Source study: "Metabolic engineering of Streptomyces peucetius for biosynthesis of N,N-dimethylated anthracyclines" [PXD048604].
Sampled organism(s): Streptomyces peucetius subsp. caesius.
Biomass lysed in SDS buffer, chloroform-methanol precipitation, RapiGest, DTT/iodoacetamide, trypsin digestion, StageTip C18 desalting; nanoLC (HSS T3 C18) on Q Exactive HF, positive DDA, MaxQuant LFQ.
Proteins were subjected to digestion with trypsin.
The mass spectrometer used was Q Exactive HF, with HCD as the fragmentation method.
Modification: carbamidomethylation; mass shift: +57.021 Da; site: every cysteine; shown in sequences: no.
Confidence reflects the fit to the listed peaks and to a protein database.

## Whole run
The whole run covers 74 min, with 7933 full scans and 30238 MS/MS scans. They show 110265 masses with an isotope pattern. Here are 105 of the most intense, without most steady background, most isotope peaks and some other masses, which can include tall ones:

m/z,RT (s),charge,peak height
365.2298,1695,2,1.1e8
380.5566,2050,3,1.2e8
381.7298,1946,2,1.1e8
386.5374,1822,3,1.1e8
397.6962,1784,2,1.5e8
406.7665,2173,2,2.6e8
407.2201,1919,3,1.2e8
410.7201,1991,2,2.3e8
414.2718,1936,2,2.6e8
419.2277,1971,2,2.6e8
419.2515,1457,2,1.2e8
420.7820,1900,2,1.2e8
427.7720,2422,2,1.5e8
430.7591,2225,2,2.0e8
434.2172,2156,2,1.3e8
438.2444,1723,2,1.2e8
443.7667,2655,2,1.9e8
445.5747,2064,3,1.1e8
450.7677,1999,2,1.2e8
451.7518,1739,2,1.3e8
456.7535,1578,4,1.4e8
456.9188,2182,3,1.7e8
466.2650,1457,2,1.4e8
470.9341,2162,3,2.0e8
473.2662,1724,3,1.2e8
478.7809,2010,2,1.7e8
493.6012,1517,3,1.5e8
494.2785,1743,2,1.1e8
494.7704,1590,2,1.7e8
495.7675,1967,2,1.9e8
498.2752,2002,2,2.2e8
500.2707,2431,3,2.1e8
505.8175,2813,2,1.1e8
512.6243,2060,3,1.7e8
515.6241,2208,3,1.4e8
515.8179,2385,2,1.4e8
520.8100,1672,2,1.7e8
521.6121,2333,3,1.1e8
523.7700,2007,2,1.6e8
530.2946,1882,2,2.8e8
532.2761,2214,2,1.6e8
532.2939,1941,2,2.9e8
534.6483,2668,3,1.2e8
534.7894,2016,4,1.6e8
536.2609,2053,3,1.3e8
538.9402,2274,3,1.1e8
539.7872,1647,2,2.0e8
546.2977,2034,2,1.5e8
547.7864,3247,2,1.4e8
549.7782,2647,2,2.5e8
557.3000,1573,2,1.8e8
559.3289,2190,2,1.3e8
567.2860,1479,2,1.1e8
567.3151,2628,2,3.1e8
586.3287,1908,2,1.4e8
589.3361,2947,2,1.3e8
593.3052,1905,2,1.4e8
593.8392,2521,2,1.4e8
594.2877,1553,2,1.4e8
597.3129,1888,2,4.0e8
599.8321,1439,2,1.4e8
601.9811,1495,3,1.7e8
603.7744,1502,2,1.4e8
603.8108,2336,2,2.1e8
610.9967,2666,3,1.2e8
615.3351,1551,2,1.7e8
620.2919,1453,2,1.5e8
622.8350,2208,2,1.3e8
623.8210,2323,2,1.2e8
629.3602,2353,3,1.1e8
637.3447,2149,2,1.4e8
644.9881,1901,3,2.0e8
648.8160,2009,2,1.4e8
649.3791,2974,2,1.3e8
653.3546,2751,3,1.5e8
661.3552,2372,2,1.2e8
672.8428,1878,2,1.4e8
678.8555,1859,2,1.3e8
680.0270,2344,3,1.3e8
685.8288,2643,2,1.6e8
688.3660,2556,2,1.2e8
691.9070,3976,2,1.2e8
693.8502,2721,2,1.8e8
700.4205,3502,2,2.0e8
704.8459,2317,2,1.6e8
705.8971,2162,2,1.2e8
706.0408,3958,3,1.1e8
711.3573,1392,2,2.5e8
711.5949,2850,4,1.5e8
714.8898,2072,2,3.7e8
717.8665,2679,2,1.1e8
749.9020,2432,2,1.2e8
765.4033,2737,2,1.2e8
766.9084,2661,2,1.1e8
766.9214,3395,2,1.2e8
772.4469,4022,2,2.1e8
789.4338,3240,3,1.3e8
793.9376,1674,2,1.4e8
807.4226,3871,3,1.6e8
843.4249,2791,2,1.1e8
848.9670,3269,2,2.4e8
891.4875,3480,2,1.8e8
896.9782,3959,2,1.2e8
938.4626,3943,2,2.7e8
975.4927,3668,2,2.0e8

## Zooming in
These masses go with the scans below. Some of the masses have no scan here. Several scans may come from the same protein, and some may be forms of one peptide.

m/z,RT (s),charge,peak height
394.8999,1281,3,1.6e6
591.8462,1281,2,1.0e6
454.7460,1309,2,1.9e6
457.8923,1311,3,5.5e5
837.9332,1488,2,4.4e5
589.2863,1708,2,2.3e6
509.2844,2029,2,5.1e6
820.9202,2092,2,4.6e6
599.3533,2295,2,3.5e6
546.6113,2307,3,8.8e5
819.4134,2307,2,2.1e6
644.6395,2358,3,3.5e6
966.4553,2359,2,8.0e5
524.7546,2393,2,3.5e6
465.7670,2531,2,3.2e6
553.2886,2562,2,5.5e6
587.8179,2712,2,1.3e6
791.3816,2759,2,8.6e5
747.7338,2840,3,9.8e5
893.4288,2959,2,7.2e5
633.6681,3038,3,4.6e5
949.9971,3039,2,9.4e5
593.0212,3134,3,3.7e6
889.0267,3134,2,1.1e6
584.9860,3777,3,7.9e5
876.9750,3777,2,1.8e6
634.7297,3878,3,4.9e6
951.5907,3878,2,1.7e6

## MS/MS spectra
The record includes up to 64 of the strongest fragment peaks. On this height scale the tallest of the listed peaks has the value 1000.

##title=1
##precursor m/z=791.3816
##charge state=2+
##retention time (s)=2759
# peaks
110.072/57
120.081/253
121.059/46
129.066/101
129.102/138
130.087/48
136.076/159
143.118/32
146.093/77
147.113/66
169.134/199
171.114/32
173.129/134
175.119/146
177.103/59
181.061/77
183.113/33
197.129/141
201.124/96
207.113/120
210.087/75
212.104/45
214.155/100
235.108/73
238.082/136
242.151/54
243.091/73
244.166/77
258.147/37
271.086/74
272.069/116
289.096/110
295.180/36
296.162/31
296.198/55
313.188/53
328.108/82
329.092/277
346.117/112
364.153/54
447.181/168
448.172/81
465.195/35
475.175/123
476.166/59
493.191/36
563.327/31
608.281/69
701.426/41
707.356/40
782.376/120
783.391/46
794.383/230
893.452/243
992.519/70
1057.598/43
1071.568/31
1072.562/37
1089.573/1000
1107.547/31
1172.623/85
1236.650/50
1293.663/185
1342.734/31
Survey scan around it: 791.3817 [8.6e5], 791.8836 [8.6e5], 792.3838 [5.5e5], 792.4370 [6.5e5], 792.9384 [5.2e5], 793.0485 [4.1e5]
Matched peaks:
1089.573	y(10)
329.092	b(3)-NH3
120.081	imm. F
893.452	y(8)
794.383	y(7)
169.134	PV-CO internal
1293.663	y(12)
175.119	y(1)
197.129	PV internal
475.175	b(4)-H2O
782.376	prec-H2O++
272.069	b(2)-NH3
346.117	b(3)
289.096	b(2)
328.108	b(3)-H2O
271.086	b(2)-H2O
992.519	y(9)
608.281	y(5)
296.198	PVV internal
1236.650	y(11)
707.356	y(6)
493.191	b(4)
465.195	a(4)
1071.568	y(10)-H2O
Putative IDs:
- QCGFPVVSVSQSMR, confident
Protein: DNA integrity scanning protein DisA (disA, A0ABY6I9E6)

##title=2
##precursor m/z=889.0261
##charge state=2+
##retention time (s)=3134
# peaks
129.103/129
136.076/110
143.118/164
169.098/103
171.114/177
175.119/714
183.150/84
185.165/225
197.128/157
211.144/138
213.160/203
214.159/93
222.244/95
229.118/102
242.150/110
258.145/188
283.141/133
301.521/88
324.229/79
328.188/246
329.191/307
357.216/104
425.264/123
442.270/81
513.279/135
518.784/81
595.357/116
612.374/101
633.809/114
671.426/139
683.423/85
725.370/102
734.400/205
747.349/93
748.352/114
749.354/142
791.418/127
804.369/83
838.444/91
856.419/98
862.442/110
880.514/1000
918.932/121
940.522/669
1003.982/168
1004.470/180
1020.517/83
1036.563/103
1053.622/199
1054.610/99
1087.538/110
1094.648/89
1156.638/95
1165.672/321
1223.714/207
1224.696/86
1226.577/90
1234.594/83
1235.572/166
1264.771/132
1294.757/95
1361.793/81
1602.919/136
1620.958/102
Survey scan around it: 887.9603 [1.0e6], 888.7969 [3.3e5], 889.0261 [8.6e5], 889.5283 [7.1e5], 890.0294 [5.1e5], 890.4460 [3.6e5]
Matched peaks:
880.514	prec-NH3++
175.119	y(1)
1165.672	b(10)
1602.919	b(14)
513.279	b(4)
1264.771	y(11)
595.357	y(5)-NH3
1620.958	y(14)
612.374	y(5)
1094.648	b(9)
683.423	y(6)
1361.793	b(12)
Putative IDs:
- RLNEVIQQIAPVLQR, probable

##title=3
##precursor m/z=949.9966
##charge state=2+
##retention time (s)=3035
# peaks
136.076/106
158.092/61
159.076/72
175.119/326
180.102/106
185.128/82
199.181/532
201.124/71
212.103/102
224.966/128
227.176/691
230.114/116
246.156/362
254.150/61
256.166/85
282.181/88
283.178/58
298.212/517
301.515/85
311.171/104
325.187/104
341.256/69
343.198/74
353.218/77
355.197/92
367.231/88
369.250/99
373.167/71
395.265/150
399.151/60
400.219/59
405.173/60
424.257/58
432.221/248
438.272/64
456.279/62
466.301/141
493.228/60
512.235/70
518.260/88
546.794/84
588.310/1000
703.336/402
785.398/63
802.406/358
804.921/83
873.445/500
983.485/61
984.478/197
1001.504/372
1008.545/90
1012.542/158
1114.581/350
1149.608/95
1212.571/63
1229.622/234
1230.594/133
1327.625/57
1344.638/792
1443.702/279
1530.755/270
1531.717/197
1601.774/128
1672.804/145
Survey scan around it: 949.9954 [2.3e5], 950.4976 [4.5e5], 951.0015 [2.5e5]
Matched peaks:
588.310	y(6)
1344.638	y(13)
227.176	b(2)
199.181	a(2)
298.212	b(3)
873.445	y(9)
703.336	y(7)
1001.504	y(10)
246.156	y(2)
802.406	y(8)
1114.581	y(11)
175.119	y(1)
1443.702	y(14)
1530.755	y(15)
432.221	y(4)
1229.622	y(12)
984.478	y(10)-NH3
1672.804	y(17)
1601.774	y(16)
230.114	AAS internal
212.103	AAS-H2O internal
369.250	b(4)
1008.545	b(10)-H2O
256.166	LAA internal
185.128	LA internal
343.198	LAAS internal
159.076	AS internal
341.256	a(4)
438.272	b(5)-H2O
785.398	b(8)
1212.571	y(12)-NH3
456.279	b(5)
158.092	y(1)-NH3
983.485	y(10)-H2O
1327.625	y(13)-NH3
Putative IDs:
- LLAASVDDLQAVDGVGEAR, confident
Protein: DNA integrity scanning protein DisA (disA, A0ABY6I9E6)

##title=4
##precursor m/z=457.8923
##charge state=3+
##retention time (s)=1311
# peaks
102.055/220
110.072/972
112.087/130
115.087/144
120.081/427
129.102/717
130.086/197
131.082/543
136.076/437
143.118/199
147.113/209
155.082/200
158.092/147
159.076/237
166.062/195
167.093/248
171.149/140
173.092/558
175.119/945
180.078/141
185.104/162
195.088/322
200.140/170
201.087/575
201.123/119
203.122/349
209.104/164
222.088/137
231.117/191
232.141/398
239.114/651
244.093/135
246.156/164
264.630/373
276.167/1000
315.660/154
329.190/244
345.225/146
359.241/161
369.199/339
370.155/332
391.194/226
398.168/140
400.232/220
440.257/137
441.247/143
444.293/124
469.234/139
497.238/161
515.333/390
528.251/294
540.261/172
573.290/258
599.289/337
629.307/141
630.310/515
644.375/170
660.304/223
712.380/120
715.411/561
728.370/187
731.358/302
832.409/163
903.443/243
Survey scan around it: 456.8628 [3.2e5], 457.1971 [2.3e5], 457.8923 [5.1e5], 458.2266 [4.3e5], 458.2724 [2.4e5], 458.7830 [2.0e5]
Matched peaks:
110.072	imm. H
175.119	y(1)
239.114	b(2)
630.310	y(6)
120.081	imm. F
232.141	y(2)
369.199	y(3)
370.155	b(3)
731.358	y(7)
573.290	y(5)
903.443	y(9)
540.261	b(5)
832.409	y(8)
185.104	y(3)++
315.660	y(6)++
158.092	y(1)-NH3
112.087	imm. R-NH3
Putative IDs:
- THMVATTGGFHGR, confident

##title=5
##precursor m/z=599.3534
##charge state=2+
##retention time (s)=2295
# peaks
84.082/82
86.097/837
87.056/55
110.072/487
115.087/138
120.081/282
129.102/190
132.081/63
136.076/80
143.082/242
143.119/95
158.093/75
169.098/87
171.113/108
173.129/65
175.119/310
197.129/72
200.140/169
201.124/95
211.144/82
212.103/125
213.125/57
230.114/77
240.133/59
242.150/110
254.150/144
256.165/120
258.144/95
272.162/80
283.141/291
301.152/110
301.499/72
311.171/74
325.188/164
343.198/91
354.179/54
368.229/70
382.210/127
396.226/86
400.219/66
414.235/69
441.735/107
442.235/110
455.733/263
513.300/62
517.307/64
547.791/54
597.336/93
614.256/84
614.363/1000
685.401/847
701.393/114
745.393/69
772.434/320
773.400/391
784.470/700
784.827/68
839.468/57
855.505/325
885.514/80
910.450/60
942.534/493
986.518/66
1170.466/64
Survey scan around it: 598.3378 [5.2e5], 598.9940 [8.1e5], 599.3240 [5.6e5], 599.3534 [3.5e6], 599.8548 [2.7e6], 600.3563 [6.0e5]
Matched peaks:
614.363	y(6)
685.401	y(7)
86.097	imm. L/I
784.470	y(8)
942.534	y(10)
855.505	y(9)
175.119	y(1)
143.082	b(2)
325.188	b(4)-H2O
254.150	ALS-H2O internal
115.087	a(2)
212.103	GTA-H2O internal
256.165	b(3)
242.150	AVA internal
171.113	AV internal
143.119	AV-CO internal
201.124	LS internal
258.144	SAV internal
597.336	y(6)-NH3
343.198	b(4)
169.098	AP internal
396.226	b(5)-H2O
272.162	ALS internal
230.114	GTA internal
158.093	y(1)-NH3
414.235	b(5)
173.129	LS-CO internal
517.307	y(5)
513.300	b(6)
240.133	SAV-H2O internal
839.468	b(10)
Putative IDs:
- AALSAVAPGTALR, confident
Protein: DNA integrity scanning protein DisA (disA, A0ABY6I9E6)
Probably mixed in: AGRPYVEHIAAVAEGVR [z=3] - y(7) 701.393, y(8) 772.434, y(9) 885.514, b(8) 910.450

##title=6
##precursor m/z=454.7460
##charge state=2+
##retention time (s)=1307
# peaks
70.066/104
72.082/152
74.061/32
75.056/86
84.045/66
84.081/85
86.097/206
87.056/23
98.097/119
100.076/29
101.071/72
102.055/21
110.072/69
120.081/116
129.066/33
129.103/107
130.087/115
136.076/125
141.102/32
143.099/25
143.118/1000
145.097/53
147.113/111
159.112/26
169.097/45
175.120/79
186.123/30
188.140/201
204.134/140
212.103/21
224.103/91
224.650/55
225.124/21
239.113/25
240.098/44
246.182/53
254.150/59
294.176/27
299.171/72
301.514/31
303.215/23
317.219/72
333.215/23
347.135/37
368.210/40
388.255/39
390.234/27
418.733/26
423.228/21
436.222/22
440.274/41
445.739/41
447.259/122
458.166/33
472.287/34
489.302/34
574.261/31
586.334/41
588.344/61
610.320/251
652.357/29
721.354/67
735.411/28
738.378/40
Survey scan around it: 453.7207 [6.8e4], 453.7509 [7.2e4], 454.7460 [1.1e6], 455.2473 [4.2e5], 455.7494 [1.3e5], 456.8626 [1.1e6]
Matched peaks: -
Putative IDs: none found

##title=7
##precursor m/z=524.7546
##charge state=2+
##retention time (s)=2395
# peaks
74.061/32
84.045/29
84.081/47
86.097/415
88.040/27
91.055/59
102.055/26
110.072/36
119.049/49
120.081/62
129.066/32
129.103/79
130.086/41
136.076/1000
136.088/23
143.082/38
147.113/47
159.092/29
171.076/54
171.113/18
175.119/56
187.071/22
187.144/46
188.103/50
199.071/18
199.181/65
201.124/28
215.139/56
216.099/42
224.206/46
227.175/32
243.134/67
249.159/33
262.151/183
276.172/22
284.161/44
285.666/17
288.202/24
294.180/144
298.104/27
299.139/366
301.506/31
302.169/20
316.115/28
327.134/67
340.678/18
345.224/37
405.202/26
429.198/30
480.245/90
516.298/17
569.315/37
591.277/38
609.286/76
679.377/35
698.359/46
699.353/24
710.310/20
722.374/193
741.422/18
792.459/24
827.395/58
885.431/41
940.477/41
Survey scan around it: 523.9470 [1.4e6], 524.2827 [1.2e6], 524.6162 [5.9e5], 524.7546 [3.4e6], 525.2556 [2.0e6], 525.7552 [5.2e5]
Matched peaks:
136.076	imm. Y
86.097	imm. L/I
299.139	a(2)
722.374	y(6)
294.180	y(2)
480.245	y(4)
129.103	y(1)-H2O
609.286	y(5)
327.134	b(2)
243.134	LE internal
120.081	imm. F
215.139	LE-CO internal
84.081	imm. K-NH3
147.113	y(1)
885.431	y(7)
130.086	y(1)-NH3
591.277	y(5)-H2O
429.198	LEGE internal
84.045	imm. E-H2O
316.115	EGE internal
298.104	EGE-H2O internal
102.055	imm. E
187.071	EG internal
276.172	y(2)-H2O
Putative IDs:
- YYLEGEFK, confident
Protein: Phospho-sugar mutase (OGH68_23005, A0ABY6ICX2)

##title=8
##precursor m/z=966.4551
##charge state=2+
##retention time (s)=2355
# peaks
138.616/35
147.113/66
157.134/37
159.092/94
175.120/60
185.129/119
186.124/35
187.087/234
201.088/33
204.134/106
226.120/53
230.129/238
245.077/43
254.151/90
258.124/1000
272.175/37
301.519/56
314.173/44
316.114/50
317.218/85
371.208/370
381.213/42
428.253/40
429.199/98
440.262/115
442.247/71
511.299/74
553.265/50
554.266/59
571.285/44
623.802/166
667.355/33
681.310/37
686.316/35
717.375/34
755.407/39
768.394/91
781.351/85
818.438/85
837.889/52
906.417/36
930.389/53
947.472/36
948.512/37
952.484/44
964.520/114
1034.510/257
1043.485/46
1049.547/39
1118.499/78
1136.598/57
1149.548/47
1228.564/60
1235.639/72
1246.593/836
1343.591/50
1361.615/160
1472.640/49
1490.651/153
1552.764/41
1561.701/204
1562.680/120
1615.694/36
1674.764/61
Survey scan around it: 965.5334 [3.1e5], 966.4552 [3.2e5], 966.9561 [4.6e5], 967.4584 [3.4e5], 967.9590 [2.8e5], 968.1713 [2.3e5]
Matched peaks:
258.124	b(2)
1246.593	y(11)
371.208	b(3)
1034.510	y(9)
230.129	a(2)
1561.701	y(14)
623.802	y(11)++
1361.615	y(12)
1490.651	y(13)
185.129	LA internal
204.134	y(2)
429.199	LAED internal
159.092	imm. W
317.218	y(3)
781.351	y(14)++
818.438	y(7)
442.247	b(4)
147.113	y(1)
1674.764	y(15)
1228.564	y(11)-H2O
837.889	y(15)++
1343.591	y(12)-H2O
316.114	AED internal
1472.640	y(13)-H2O
1149.548	y(10)
314.173	LAE internal
571.285	b(5)
245.077	ED internal
428.253	y(4)-H2O
681.310	y(12)++
157.134	LA-CO internal
1615.694	b(14)
947.472	y(8)
186.124	y(2)-H2O
686.316	b(6)
717.375	y(6)
201.088	AE internal
Putative IDs:
- AWLAEDPDSETRDELGK, confident
Protein: Phospho-sugar mutase (OGH68_23005, A0ABY6ICX2)

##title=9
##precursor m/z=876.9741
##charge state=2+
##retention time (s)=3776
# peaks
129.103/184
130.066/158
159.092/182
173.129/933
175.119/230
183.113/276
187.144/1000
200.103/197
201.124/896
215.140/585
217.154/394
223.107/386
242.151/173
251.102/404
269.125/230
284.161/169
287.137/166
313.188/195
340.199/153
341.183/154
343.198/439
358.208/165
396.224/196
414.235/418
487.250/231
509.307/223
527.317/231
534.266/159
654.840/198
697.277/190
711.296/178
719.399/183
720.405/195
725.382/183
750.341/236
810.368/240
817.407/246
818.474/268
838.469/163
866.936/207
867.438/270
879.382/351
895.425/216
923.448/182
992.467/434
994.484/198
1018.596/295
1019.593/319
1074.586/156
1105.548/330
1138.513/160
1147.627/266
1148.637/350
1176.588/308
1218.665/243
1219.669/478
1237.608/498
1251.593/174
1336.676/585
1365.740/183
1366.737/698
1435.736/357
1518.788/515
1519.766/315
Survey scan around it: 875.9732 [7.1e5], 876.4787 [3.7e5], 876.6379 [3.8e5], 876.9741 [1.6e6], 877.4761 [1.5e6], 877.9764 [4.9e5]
Matched peaks:
1366.737	y(13) isotope
1219.669	y(12) isotope
1148.637	y(11) isotope
1019.593	y(10) isotope
1018.596	y(10)
818.474	y(8)
1147.627	y(11)
1218.665	y(12)
175.119	y(1)
269.125	b(4)-H2O
720.405	y(7) isotope
1365.740	y(13)
719.399	y(7)
287.137	b(4)
838.469	y(17)-H2O++
Putative IDs:
- GATGVFAESIVSSSLLGR isolated at M+2, probable
Protein: Phospho-sugar mutase (OGH68_23005, A0ABY6ICX2)

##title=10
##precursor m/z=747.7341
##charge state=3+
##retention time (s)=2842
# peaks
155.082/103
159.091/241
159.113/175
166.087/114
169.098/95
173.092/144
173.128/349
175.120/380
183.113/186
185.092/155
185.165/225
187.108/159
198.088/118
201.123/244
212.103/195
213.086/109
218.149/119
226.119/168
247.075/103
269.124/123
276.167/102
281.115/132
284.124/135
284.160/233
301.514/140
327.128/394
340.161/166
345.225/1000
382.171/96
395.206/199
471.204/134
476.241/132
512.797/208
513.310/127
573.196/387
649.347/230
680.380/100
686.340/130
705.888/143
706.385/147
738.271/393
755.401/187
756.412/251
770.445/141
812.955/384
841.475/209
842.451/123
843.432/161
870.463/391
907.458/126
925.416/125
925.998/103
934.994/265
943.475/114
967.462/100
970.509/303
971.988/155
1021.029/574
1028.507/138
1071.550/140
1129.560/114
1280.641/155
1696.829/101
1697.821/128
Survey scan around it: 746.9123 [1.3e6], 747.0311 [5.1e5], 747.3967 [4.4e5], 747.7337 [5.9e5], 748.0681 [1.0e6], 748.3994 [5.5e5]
Matched peaks:
345.225	y(3)
1021.029	y(19)++
870.463	y(16)++
812.955	y(15)++
175.120	y(1)
173.128	a(2)
970.509	y(18)++
934.994	y(17)++
756.412	y(14)++
201.123	b(2)
284.160	b(3)-H2O
649.347	y(12)++
512.797	y(9)++
755.401	y(7)
183.113	b(2)-H2O
1280.641	y(12)-NH3
706.385	y(13)++ isotope
173.092	TA internal
705.888	y(13)++
1071.550	y(20)++
155.082	TA-H2O internal
Putative IDs:
- VTTAEDLTLGTDRLPPTDGLR, confident
Protein: Phospho-sugar mutase (OGH68_23005, A0ABY6ICX2)

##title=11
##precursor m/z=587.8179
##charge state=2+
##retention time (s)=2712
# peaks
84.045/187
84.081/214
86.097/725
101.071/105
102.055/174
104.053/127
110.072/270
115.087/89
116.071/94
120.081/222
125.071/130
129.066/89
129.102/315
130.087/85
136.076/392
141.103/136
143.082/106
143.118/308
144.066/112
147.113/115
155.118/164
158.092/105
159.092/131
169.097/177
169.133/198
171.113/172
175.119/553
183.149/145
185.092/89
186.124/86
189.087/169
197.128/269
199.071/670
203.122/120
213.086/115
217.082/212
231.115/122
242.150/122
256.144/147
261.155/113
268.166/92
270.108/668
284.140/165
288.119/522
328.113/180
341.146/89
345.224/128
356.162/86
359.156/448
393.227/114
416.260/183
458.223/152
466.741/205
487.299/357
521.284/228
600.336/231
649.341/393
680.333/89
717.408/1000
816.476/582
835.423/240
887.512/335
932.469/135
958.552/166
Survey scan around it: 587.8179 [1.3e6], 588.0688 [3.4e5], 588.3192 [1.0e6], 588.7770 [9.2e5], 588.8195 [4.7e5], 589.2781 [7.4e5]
Matched peaks:
717.408	y(7)
86.097	imm. L/I
199.071	b(2)-H2O
270.108	b(3)-H2O
816.476	y(8)
175.119	y(1)
288.119	b(3)
359.156	b(4)
487.299	y(5)
887.512	y(9)
143.118	AV-CO internal
217.082	b(2)
416.260	y(4)
171.113	AV internal
189.087	a(2)
958.552	y(10)
458.223	b(5)
345.224	y(3)
104.053	imm. M
242.150	AAV internal
231.115	VM internal
203.122	VM-CO internal
143.082	AA internal
158.092	y(1)-NH3
101.071	AG-CO internal
115.087	AA-CO internal
341.146	b(4)-H2O
129.066	AG internal
Putative IDs:
- DTAAVMVAAGLR, confident
Protein: Phospho-sugar mutase (OGH68_23005, A0ABY6ICX2)

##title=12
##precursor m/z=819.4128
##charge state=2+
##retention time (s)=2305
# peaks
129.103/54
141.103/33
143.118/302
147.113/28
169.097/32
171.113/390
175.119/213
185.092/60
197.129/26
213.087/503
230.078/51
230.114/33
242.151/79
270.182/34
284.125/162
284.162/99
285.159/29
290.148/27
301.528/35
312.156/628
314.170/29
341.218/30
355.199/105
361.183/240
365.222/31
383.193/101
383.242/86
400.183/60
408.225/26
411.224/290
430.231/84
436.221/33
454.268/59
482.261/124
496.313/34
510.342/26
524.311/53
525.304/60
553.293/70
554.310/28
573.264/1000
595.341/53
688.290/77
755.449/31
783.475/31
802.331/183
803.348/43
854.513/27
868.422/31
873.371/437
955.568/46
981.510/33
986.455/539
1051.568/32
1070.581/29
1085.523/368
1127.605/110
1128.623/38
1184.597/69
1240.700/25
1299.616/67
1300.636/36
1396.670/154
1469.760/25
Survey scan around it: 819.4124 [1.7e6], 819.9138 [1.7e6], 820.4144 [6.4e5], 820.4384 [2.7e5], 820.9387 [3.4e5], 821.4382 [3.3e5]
Matched peaks:
573.264	y(5)
312.156	PDV internal
986.455	y(9)
213.087	PD internal
873.371	y(8)
171.113	b(2)
1085.523	y(10)
143.118	a(2)
411.224	PDVV internal
361.183	y(3)
175.119	y(1)
802.331	y(7)
284.125	APD internal
1396.670	y(13)
383.193	VAPD internal
242.151	b(3)
688.290	y(6)
553.293	b(6)
1184.597	y(11)
1299.616	y(12)
185.092	PD-CO internal
525.304	a(6)
595.341	PDVVIA internal
524.311	PDVVI internal
230.078	ND internal
436.221	b(5)-H2O
141.103	AP-CO internal
169.097	AP internal
314.170	DVV internal
290.148	y(2)
Putative IDs:
- AVAPDVVIANDPDADR, confident
Protein: Phospho-sugar mutase (OGH68_23005, A0ABY6ICX2)

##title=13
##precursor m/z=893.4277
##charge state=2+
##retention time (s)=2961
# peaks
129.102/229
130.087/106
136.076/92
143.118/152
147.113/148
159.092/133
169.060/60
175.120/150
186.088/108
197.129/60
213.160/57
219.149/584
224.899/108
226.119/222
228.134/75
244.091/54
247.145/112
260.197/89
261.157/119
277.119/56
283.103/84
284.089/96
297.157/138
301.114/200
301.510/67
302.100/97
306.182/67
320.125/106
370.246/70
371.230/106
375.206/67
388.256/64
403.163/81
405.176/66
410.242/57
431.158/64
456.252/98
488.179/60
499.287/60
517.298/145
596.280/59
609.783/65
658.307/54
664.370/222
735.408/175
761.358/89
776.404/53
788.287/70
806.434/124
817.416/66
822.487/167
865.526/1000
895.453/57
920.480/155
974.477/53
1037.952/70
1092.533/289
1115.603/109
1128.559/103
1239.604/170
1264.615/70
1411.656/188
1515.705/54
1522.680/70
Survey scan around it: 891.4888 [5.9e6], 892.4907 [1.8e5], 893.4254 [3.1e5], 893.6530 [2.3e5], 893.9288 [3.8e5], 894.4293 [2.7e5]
Matched peaks:
219.149	a(2)
1092.533	y(10)
129.102	y(1)-H2O
664.370	y(5)
301.114	QGD internal
1411.656	y(13)
735.408	y(6)
1239.604	y(11)
920.480	y(8)
147.113	y(1)
517.298	y(4)
806.434	y(7)
247.145	b(2)
130.087	y(1)-NH3
371.230	y(3)-NH3
320.125	GDF internal
761.358	y(14)-H2O++
260.197	y(2)
1522.680	y(14)-NH3
370.246	y(3)-H2O
375.206	b(3)
405.176	FEQ internal
388.256	y(3)
499.287	y(4)-H2O
Putative IDs:
- FVQGDFGDNAAFEQLK, confident
Protein: a variant or close relative of Glucose-6-phosphate 1-dehydrogenase (zwf, A0ABY6I3T7)

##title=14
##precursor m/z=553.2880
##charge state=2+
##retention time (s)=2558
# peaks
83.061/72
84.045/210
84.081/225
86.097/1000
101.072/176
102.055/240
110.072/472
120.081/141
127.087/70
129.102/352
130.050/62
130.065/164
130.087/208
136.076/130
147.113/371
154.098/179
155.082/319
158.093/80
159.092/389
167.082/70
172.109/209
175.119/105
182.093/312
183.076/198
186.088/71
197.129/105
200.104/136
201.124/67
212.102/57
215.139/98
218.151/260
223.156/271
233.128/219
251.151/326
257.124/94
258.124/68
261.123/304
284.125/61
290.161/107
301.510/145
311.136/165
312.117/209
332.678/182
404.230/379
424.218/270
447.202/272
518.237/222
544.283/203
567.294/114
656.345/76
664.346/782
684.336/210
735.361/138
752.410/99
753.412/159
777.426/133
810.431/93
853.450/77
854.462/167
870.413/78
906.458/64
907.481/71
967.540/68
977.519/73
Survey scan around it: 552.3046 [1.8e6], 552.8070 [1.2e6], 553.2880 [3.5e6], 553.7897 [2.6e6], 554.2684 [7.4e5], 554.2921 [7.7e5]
Matched peaks:
86.097	imm. L/I
664.346	y(5)
159.092	imm. W
404.230	y(3)
147.113	y(1)
129.102	y(1)-H2O
182.093	b(2)-H2O
261.123	PY internal
447.202	PYW internal
424.218	b(4)-H2O
218.151	y(2)
102.055	imm. E
84.081	imm. K-NH3
518.237	PYWA internal
233.128	PY-CO internal
684.336	b(6)-H2O
84.045	imm. E-H2O
312.117	b(3)-NH3
172.109	a(2)
130.087	y(1)-NH3
544.283	prec-H2O++
183.076	b(2)-NH3
332.678	y(5)++
101.072	a(1)
311.136	b(3)-H2O
200.104	b(2)
777.426	y(6)
136.076	imm. Y
567.294	y(4)
870.413	b(7)-H2O
977.519	y(8)
258.124	WA internal
201.124	y(2)-NH3
Putative IDs:
- QAELPYWAK, confident

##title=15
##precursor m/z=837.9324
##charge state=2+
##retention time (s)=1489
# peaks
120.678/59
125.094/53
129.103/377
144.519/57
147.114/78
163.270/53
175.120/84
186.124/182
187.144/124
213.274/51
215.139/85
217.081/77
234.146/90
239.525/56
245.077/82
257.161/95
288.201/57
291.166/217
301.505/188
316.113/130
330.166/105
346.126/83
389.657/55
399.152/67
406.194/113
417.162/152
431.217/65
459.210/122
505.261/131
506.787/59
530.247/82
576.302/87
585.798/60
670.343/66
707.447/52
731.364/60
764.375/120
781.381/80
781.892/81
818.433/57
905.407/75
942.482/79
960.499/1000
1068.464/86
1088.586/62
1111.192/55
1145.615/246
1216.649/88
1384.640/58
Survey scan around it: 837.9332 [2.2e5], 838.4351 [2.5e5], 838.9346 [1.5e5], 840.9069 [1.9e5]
Matched peaks:
960.499	y(10)
129.103	y(1)-H2O
1145.615	y(12)
291.166	y(3)
186.124	GK internal
417.162	TDEA internal
505.261	y(5)
316.113	DEA internal
187.144	a(2)
459.210	b(4)
764.375	y(8)
406.194	y(4)
330.166	b(3)
257.161	AGK internal
234.146	y(2)
1216.649	y(13)
576.302	y(6)
215.139	b(2)
346.126	TDE internal
245.077	DE internal
530.247	b(5)
781.381	y(16)++
942.482	y(10)-H2O
147.114	y(1)
217.081	TD internal
431.217	a(4)
1088.586	y(11)
585.798	b(12)++
Putative IDs:
- ITDEAGKPVTSAVDGSK, confident

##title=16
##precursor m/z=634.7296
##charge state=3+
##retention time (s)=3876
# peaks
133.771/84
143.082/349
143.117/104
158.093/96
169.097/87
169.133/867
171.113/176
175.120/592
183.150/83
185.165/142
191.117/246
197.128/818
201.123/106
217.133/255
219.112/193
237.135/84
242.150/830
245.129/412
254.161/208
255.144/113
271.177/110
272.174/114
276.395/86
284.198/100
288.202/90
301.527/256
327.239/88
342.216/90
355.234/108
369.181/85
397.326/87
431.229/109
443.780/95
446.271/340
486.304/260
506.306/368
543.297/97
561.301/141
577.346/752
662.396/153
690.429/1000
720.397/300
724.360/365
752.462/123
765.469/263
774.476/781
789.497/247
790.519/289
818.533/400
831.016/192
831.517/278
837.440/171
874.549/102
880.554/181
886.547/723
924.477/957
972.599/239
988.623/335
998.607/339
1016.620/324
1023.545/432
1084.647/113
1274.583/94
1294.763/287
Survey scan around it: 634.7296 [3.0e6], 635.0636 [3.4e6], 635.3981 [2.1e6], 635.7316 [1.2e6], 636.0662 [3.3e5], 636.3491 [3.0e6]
Matched peaks:
690.429	y(6)
169.133	PV-CO internal
242.150	b(3)
197.128	PV internal
774.476	y(14)++
577.346	y(5)
886.547	y(8)
175.120	y(1)
818.533	b(8)
506.306	y(4)
143.082	b(2)
998.607	b(10)-H2O
1016.620	b(10)
1294.763	y(12)
831.517	y(15)++ isotope
765.469	y(14)-H2O++
789.497	y(7)
191.117	AF-CO internal
254.161	PR internal
219.112	AF internal
831.016	y(15)++
880.554	y(16)++
171.113	AV internal
662.396	PRPLPT internal
1084.647	y(10)
271.177	y(2)-NH3
355.234	b(4)
143.117	AV-CO internal
284.198	AVL internal
158.093	y(1)-NH3
443.780	y(8)++
288.202	y(2)
342.216	y(3)-NH3
327.239	a(4)
Putative IDs:
- AAVLPRPLPTPVLAFAIR, confident
Protein: Phospho-sugar mutase (OGH68_23005, A0ABY6ICX2)

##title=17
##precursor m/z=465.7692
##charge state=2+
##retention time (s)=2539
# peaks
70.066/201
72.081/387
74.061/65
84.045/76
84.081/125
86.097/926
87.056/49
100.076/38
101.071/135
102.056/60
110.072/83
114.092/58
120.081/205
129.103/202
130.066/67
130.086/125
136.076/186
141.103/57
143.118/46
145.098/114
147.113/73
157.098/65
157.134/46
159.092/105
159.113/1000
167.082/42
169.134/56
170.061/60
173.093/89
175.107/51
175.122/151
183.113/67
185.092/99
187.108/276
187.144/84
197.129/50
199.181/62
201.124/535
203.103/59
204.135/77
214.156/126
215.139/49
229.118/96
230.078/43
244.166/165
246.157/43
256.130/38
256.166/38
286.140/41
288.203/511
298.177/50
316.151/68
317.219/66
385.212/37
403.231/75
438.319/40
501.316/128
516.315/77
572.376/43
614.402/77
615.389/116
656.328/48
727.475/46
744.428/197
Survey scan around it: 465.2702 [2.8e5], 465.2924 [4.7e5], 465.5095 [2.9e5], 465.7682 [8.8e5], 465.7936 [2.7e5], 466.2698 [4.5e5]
Matched peaks:
159.113	a(2)
86.097	imm. L/I
201.124	VE-CO internal
288.203	y(2)
72.081	imm. V
187.108	b(2)
744.428	y(6)
175.122	y(1)
615.389	y(5)
229.118	VE internal
516.315	y(4)
84.045	imm. E-H2O
403.231	y(3)
316.151	b(3)
102.056	imm. E
Putative IDs:
- SVEVLDLR, confident

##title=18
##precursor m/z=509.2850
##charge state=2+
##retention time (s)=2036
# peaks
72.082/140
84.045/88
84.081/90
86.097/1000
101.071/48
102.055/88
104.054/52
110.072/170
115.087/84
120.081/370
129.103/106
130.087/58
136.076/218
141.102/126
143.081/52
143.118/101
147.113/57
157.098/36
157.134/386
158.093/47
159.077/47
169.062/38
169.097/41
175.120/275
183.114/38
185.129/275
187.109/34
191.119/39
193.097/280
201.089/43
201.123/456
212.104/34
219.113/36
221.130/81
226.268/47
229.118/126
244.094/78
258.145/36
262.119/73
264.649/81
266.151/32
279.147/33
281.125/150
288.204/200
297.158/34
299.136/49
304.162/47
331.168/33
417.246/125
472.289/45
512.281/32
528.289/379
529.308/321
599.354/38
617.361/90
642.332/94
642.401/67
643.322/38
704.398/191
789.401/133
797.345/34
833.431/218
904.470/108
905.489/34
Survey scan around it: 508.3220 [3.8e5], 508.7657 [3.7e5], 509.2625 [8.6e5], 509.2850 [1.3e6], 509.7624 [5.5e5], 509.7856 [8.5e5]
Matched peaks:
86.097	imm. L/I
157.134	a(2)
185.129	b(2)
175.120	y(1)
833.431	y(7)
704.398	y(6)
417.246	y(3)
904.470	y(8)
617.361	y(5)
84.045	imm. E-H2O
102.055	imm. E
304.162	y(2)
158.093	y(1)-NH3
599.354	y(5)-H2O
Putative IDs:
- LAESSILER, confident
Protein: DNA integrity scanning protein DisA (disA, A0ABY6I9E6)

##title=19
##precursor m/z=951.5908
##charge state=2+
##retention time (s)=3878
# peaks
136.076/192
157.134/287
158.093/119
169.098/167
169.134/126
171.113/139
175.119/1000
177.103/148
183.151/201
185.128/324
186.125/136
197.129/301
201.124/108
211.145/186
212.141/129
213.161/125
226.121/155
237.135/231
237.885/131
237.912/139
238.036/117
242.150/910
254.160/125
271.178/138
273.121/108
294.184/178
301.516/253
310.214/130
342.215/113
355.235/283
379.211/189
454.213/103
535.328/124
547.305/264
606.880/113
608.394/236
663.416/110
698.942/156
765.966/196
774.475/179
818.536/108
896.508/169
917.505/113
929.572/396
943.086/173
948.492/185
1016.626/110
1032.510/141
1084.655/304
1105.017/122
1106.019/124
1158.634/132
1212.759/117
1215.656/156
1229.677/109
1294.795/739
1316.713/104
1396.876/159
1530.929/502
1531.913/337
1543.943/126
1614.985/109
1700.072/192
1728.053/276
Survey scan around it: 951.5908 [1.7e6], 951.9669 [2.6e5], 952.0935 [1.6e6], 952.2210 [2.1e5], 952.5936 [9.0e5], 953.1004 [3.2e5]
Same neutral mass as scan 16, at another charge and at about the same time. Shared peaks include scan 16's b(3), b(4), b(8), b(10), y(1), y(10) and y(14)++.
Matched peaks:
175.119	y(1)
242.150	b(3)
1294.795	y(12)
1530.929	y(14)-NH3
185.128	LA internal
1084.655	y(10)
197.129	PV internal
157.134	LA-CO internal
355.235	b(4)
1728.053	b(17)
608.394	b(6)
183.151	LP-CO internal
765.966	y(14)-NH3++
1700.072	a(17)
211.145	LP internal
774.475	y(14)++
943.086	prec-NH3++
1396.876	b(14)
698.942	b(14)++
171.113	AV internal
271.178	y(2)-NH3
310.214	VLP internal
169.134	PV-CO internal
1543.943	b(15)
254.160	PR internal
213.161	VL internal
158.093	y(1)-NH3
1212.759	b(12)
606.880	b(12)++
342.215	y(3)-NH3
663.416	b(13)++
1016.626	b(10)
1614.985	b(16)
818.536	b(8)
Putative IDs:
- AAVLPRPLPTPVLAFAIR, confident
Protein: Phospho-sugar mutase (OGH68_23005, A0ABY6ICX2)

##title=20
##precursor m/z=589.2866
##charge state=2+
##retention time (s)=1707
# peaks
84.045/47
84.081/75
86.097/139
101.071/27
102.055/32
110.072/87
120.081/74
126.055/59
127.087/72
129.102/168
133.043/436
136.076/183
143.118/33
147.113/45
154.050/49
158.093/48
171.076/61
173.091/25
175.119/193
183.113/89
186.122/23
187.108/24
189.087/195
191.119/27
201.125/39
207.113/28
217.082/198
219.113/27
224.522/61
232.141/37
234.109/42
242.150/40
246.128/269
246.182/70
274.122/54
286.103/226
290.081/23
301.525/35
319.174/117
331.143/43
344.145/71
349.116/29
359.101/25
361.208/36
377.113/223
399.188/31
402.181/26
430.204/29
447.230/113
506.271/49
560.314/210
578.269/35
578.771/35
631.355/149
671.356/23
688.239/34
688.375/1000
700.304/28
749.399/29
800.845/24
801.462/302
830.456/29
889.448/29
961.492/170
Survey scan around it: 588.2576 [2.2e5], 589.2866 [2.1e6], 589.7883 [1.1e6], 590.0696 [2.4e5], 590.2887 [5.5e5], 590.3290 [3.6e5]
Matched peaks:
688.375	y(7)
133.043	imm. C(cam)
801.462	y(8)
246.128	CL-CO internal
377.113	b(3)
560.314	y(5)
217.082	b(2)
189.087	a(2)
175.119	y(1)
961.492	y(9)
631.355	y(6)
86.097	imm. L/I
319.174	y(3)
447.230	y(4)
274.122	CL internal
158.093	y(1)-NH3
84.045	imm. E-H2O
331.143	CLG internal
242.150	LQ internal
232.141	y(2)
102.055	imm. E
430.204	y(4)-NH3
349.116	a(3)
101.071	imm. Q
402.181	CLGA internal
359.101	b(3)-H2O
671.356	y(7)-NH3
290.081	EC internal
Putative IDs:
- SECLGALQSGR, confident

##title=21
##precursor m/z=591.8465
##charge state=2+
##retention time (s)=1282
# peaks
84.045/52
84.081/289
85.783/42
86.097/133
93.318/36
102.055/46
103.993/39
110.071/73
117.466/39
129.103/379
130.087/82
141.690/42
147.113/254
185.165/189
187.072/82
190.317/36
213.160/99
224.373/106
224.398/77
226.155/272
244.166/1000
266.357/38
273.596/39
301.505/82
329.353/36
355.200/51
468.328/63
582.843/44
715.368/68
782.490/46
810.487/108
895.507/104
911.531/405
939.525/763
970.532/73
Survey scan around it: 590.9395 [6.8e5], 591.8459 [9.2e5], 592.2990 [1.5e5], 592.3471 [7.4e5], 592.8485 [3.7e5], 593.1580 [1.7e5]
Matched peaks:
244.166	y(2)
939.525	b(9)
911.531	a(9)
129.103	y(1)-H2O
84.081	imm. K-NH3
226.155	y(2)-H2O
147.113	y(1)
185.165	a(2)
86.097	imm. L/I
810.487	b(8)
213.160	b(2)
130.087	y(1)-NH3
970.532	y(9)
715.368	y(7)
468.328	b(4)
84.045	imm. E-H2O
355.200	y(3)-H2O
102.055	imm. E
782.490	a(8)
582.843	prec-H2O++
Putative IDs:
- VIVRPSGTEPK, confident
Protein: Phospho-sugar mutase (OGH68_23005, A0ABY6ICX2)

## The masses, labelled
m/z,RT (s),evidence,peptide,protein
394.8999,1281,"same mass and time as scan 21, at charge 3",VIVRPSGTEPK,Phospho-sugar mutase (A0ABY6ICX2)
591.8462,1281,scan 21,VIVRPSGTEPK,Phospho-sugar mutase (A0ABY6ICX2)
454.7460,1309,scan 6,unlabelled,-
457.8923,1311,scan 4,THMVATTGGFHGR,-
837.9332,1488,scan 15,ITDEAGKPVTSAVDGSK,-
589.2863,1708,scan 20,SECLGALQSGR,-
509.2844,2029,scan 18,LAESSILER,disA
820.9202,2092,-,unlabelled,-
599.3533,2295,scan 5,AALSAVAPGTALR,disA
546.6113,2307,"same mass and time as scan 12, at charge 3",AVAPDVVIANDPDADR,Phospho-sugar mutase (A0ABY6ICX2)
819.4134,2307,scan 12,AVAPDVVIANDPDADR,Phospho-sugar mutase (A0ABY6ICX2)
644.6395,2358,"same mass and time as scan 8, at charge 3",AWLAEDPDSETRDELGK,Phospho-sugar mutase (A0ABY6ICX2)
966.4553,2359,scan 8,AWLAEDPDSETRDELGK,Phospho-sugar mutase (A0ABY6ICX2)
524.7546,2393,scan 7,YYLEGEFK,Phospho-sugar mutase (A0ABY6ICX2)
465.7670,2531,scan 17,SVEVLDLR,-
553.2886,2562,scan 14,QAELPYWAK,-
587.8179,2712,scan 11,DTAAVMVAAGLR,Phospho-sugar mutase (A0ABY6ICX2)
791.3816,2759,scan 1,QCGFPVVSVSQSMR,disA
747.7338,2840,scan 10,VTTAEDLTLGTDRLPPTDGLR,Phospho-sugar mutase (A0ABY6ICX2)
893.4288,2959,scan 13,FVQGDFGDNAAFEQLK,a variant or close relative of zwf
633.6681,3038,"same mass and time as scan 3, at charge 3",LLAASVDDLQAVDGVGEAR,disA
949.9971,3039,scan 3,LLAASVDDLQAVDGVGEAR,disA
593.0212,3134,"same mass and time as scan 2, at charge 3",RLNEVIQQIAPVLQR,-
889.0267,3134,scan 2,RLNEVIQQIAPVLQR,-
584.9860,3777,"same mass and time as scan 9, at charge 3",GATGVFAESIVSSSLLGR isolated at M+2,Phospho-sugar mutase (A0ABY6ICX2)
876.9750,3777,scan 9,GATGVFAESIVSSSLLGR isolated at M+2,Phospho-sugar mutase (A0ABY6ICX2)
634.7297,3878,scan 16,AAVLPRPLPTPVLAFAIR,Phospho-sugar mutase (A0ABY6ICX2)
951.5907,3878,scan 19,AAVLPRPLPTPVLAFAIR,Phospho-sugar mutase (A0ABY6ICX2)

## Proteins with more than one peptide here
- Scans 1, 3, 5 and 18: 4 peptides of DNA integrity scanning protein DisA (disA, A0ABY6I9E6). These scans cover residues 25-37, 129-142, 335-353 and 364-372 of its 374 residues.
- Scans 7, 8, 9, 10, 11, 12, 16, 19 and 21: 8 peptides of Phospho-sugar mutase (OGH68_23005, A0ABY6ICX2). These scans cover residues 11-27, 105-134, 284-299, 333-350, 467-495 and 498-508 of its 549 residues.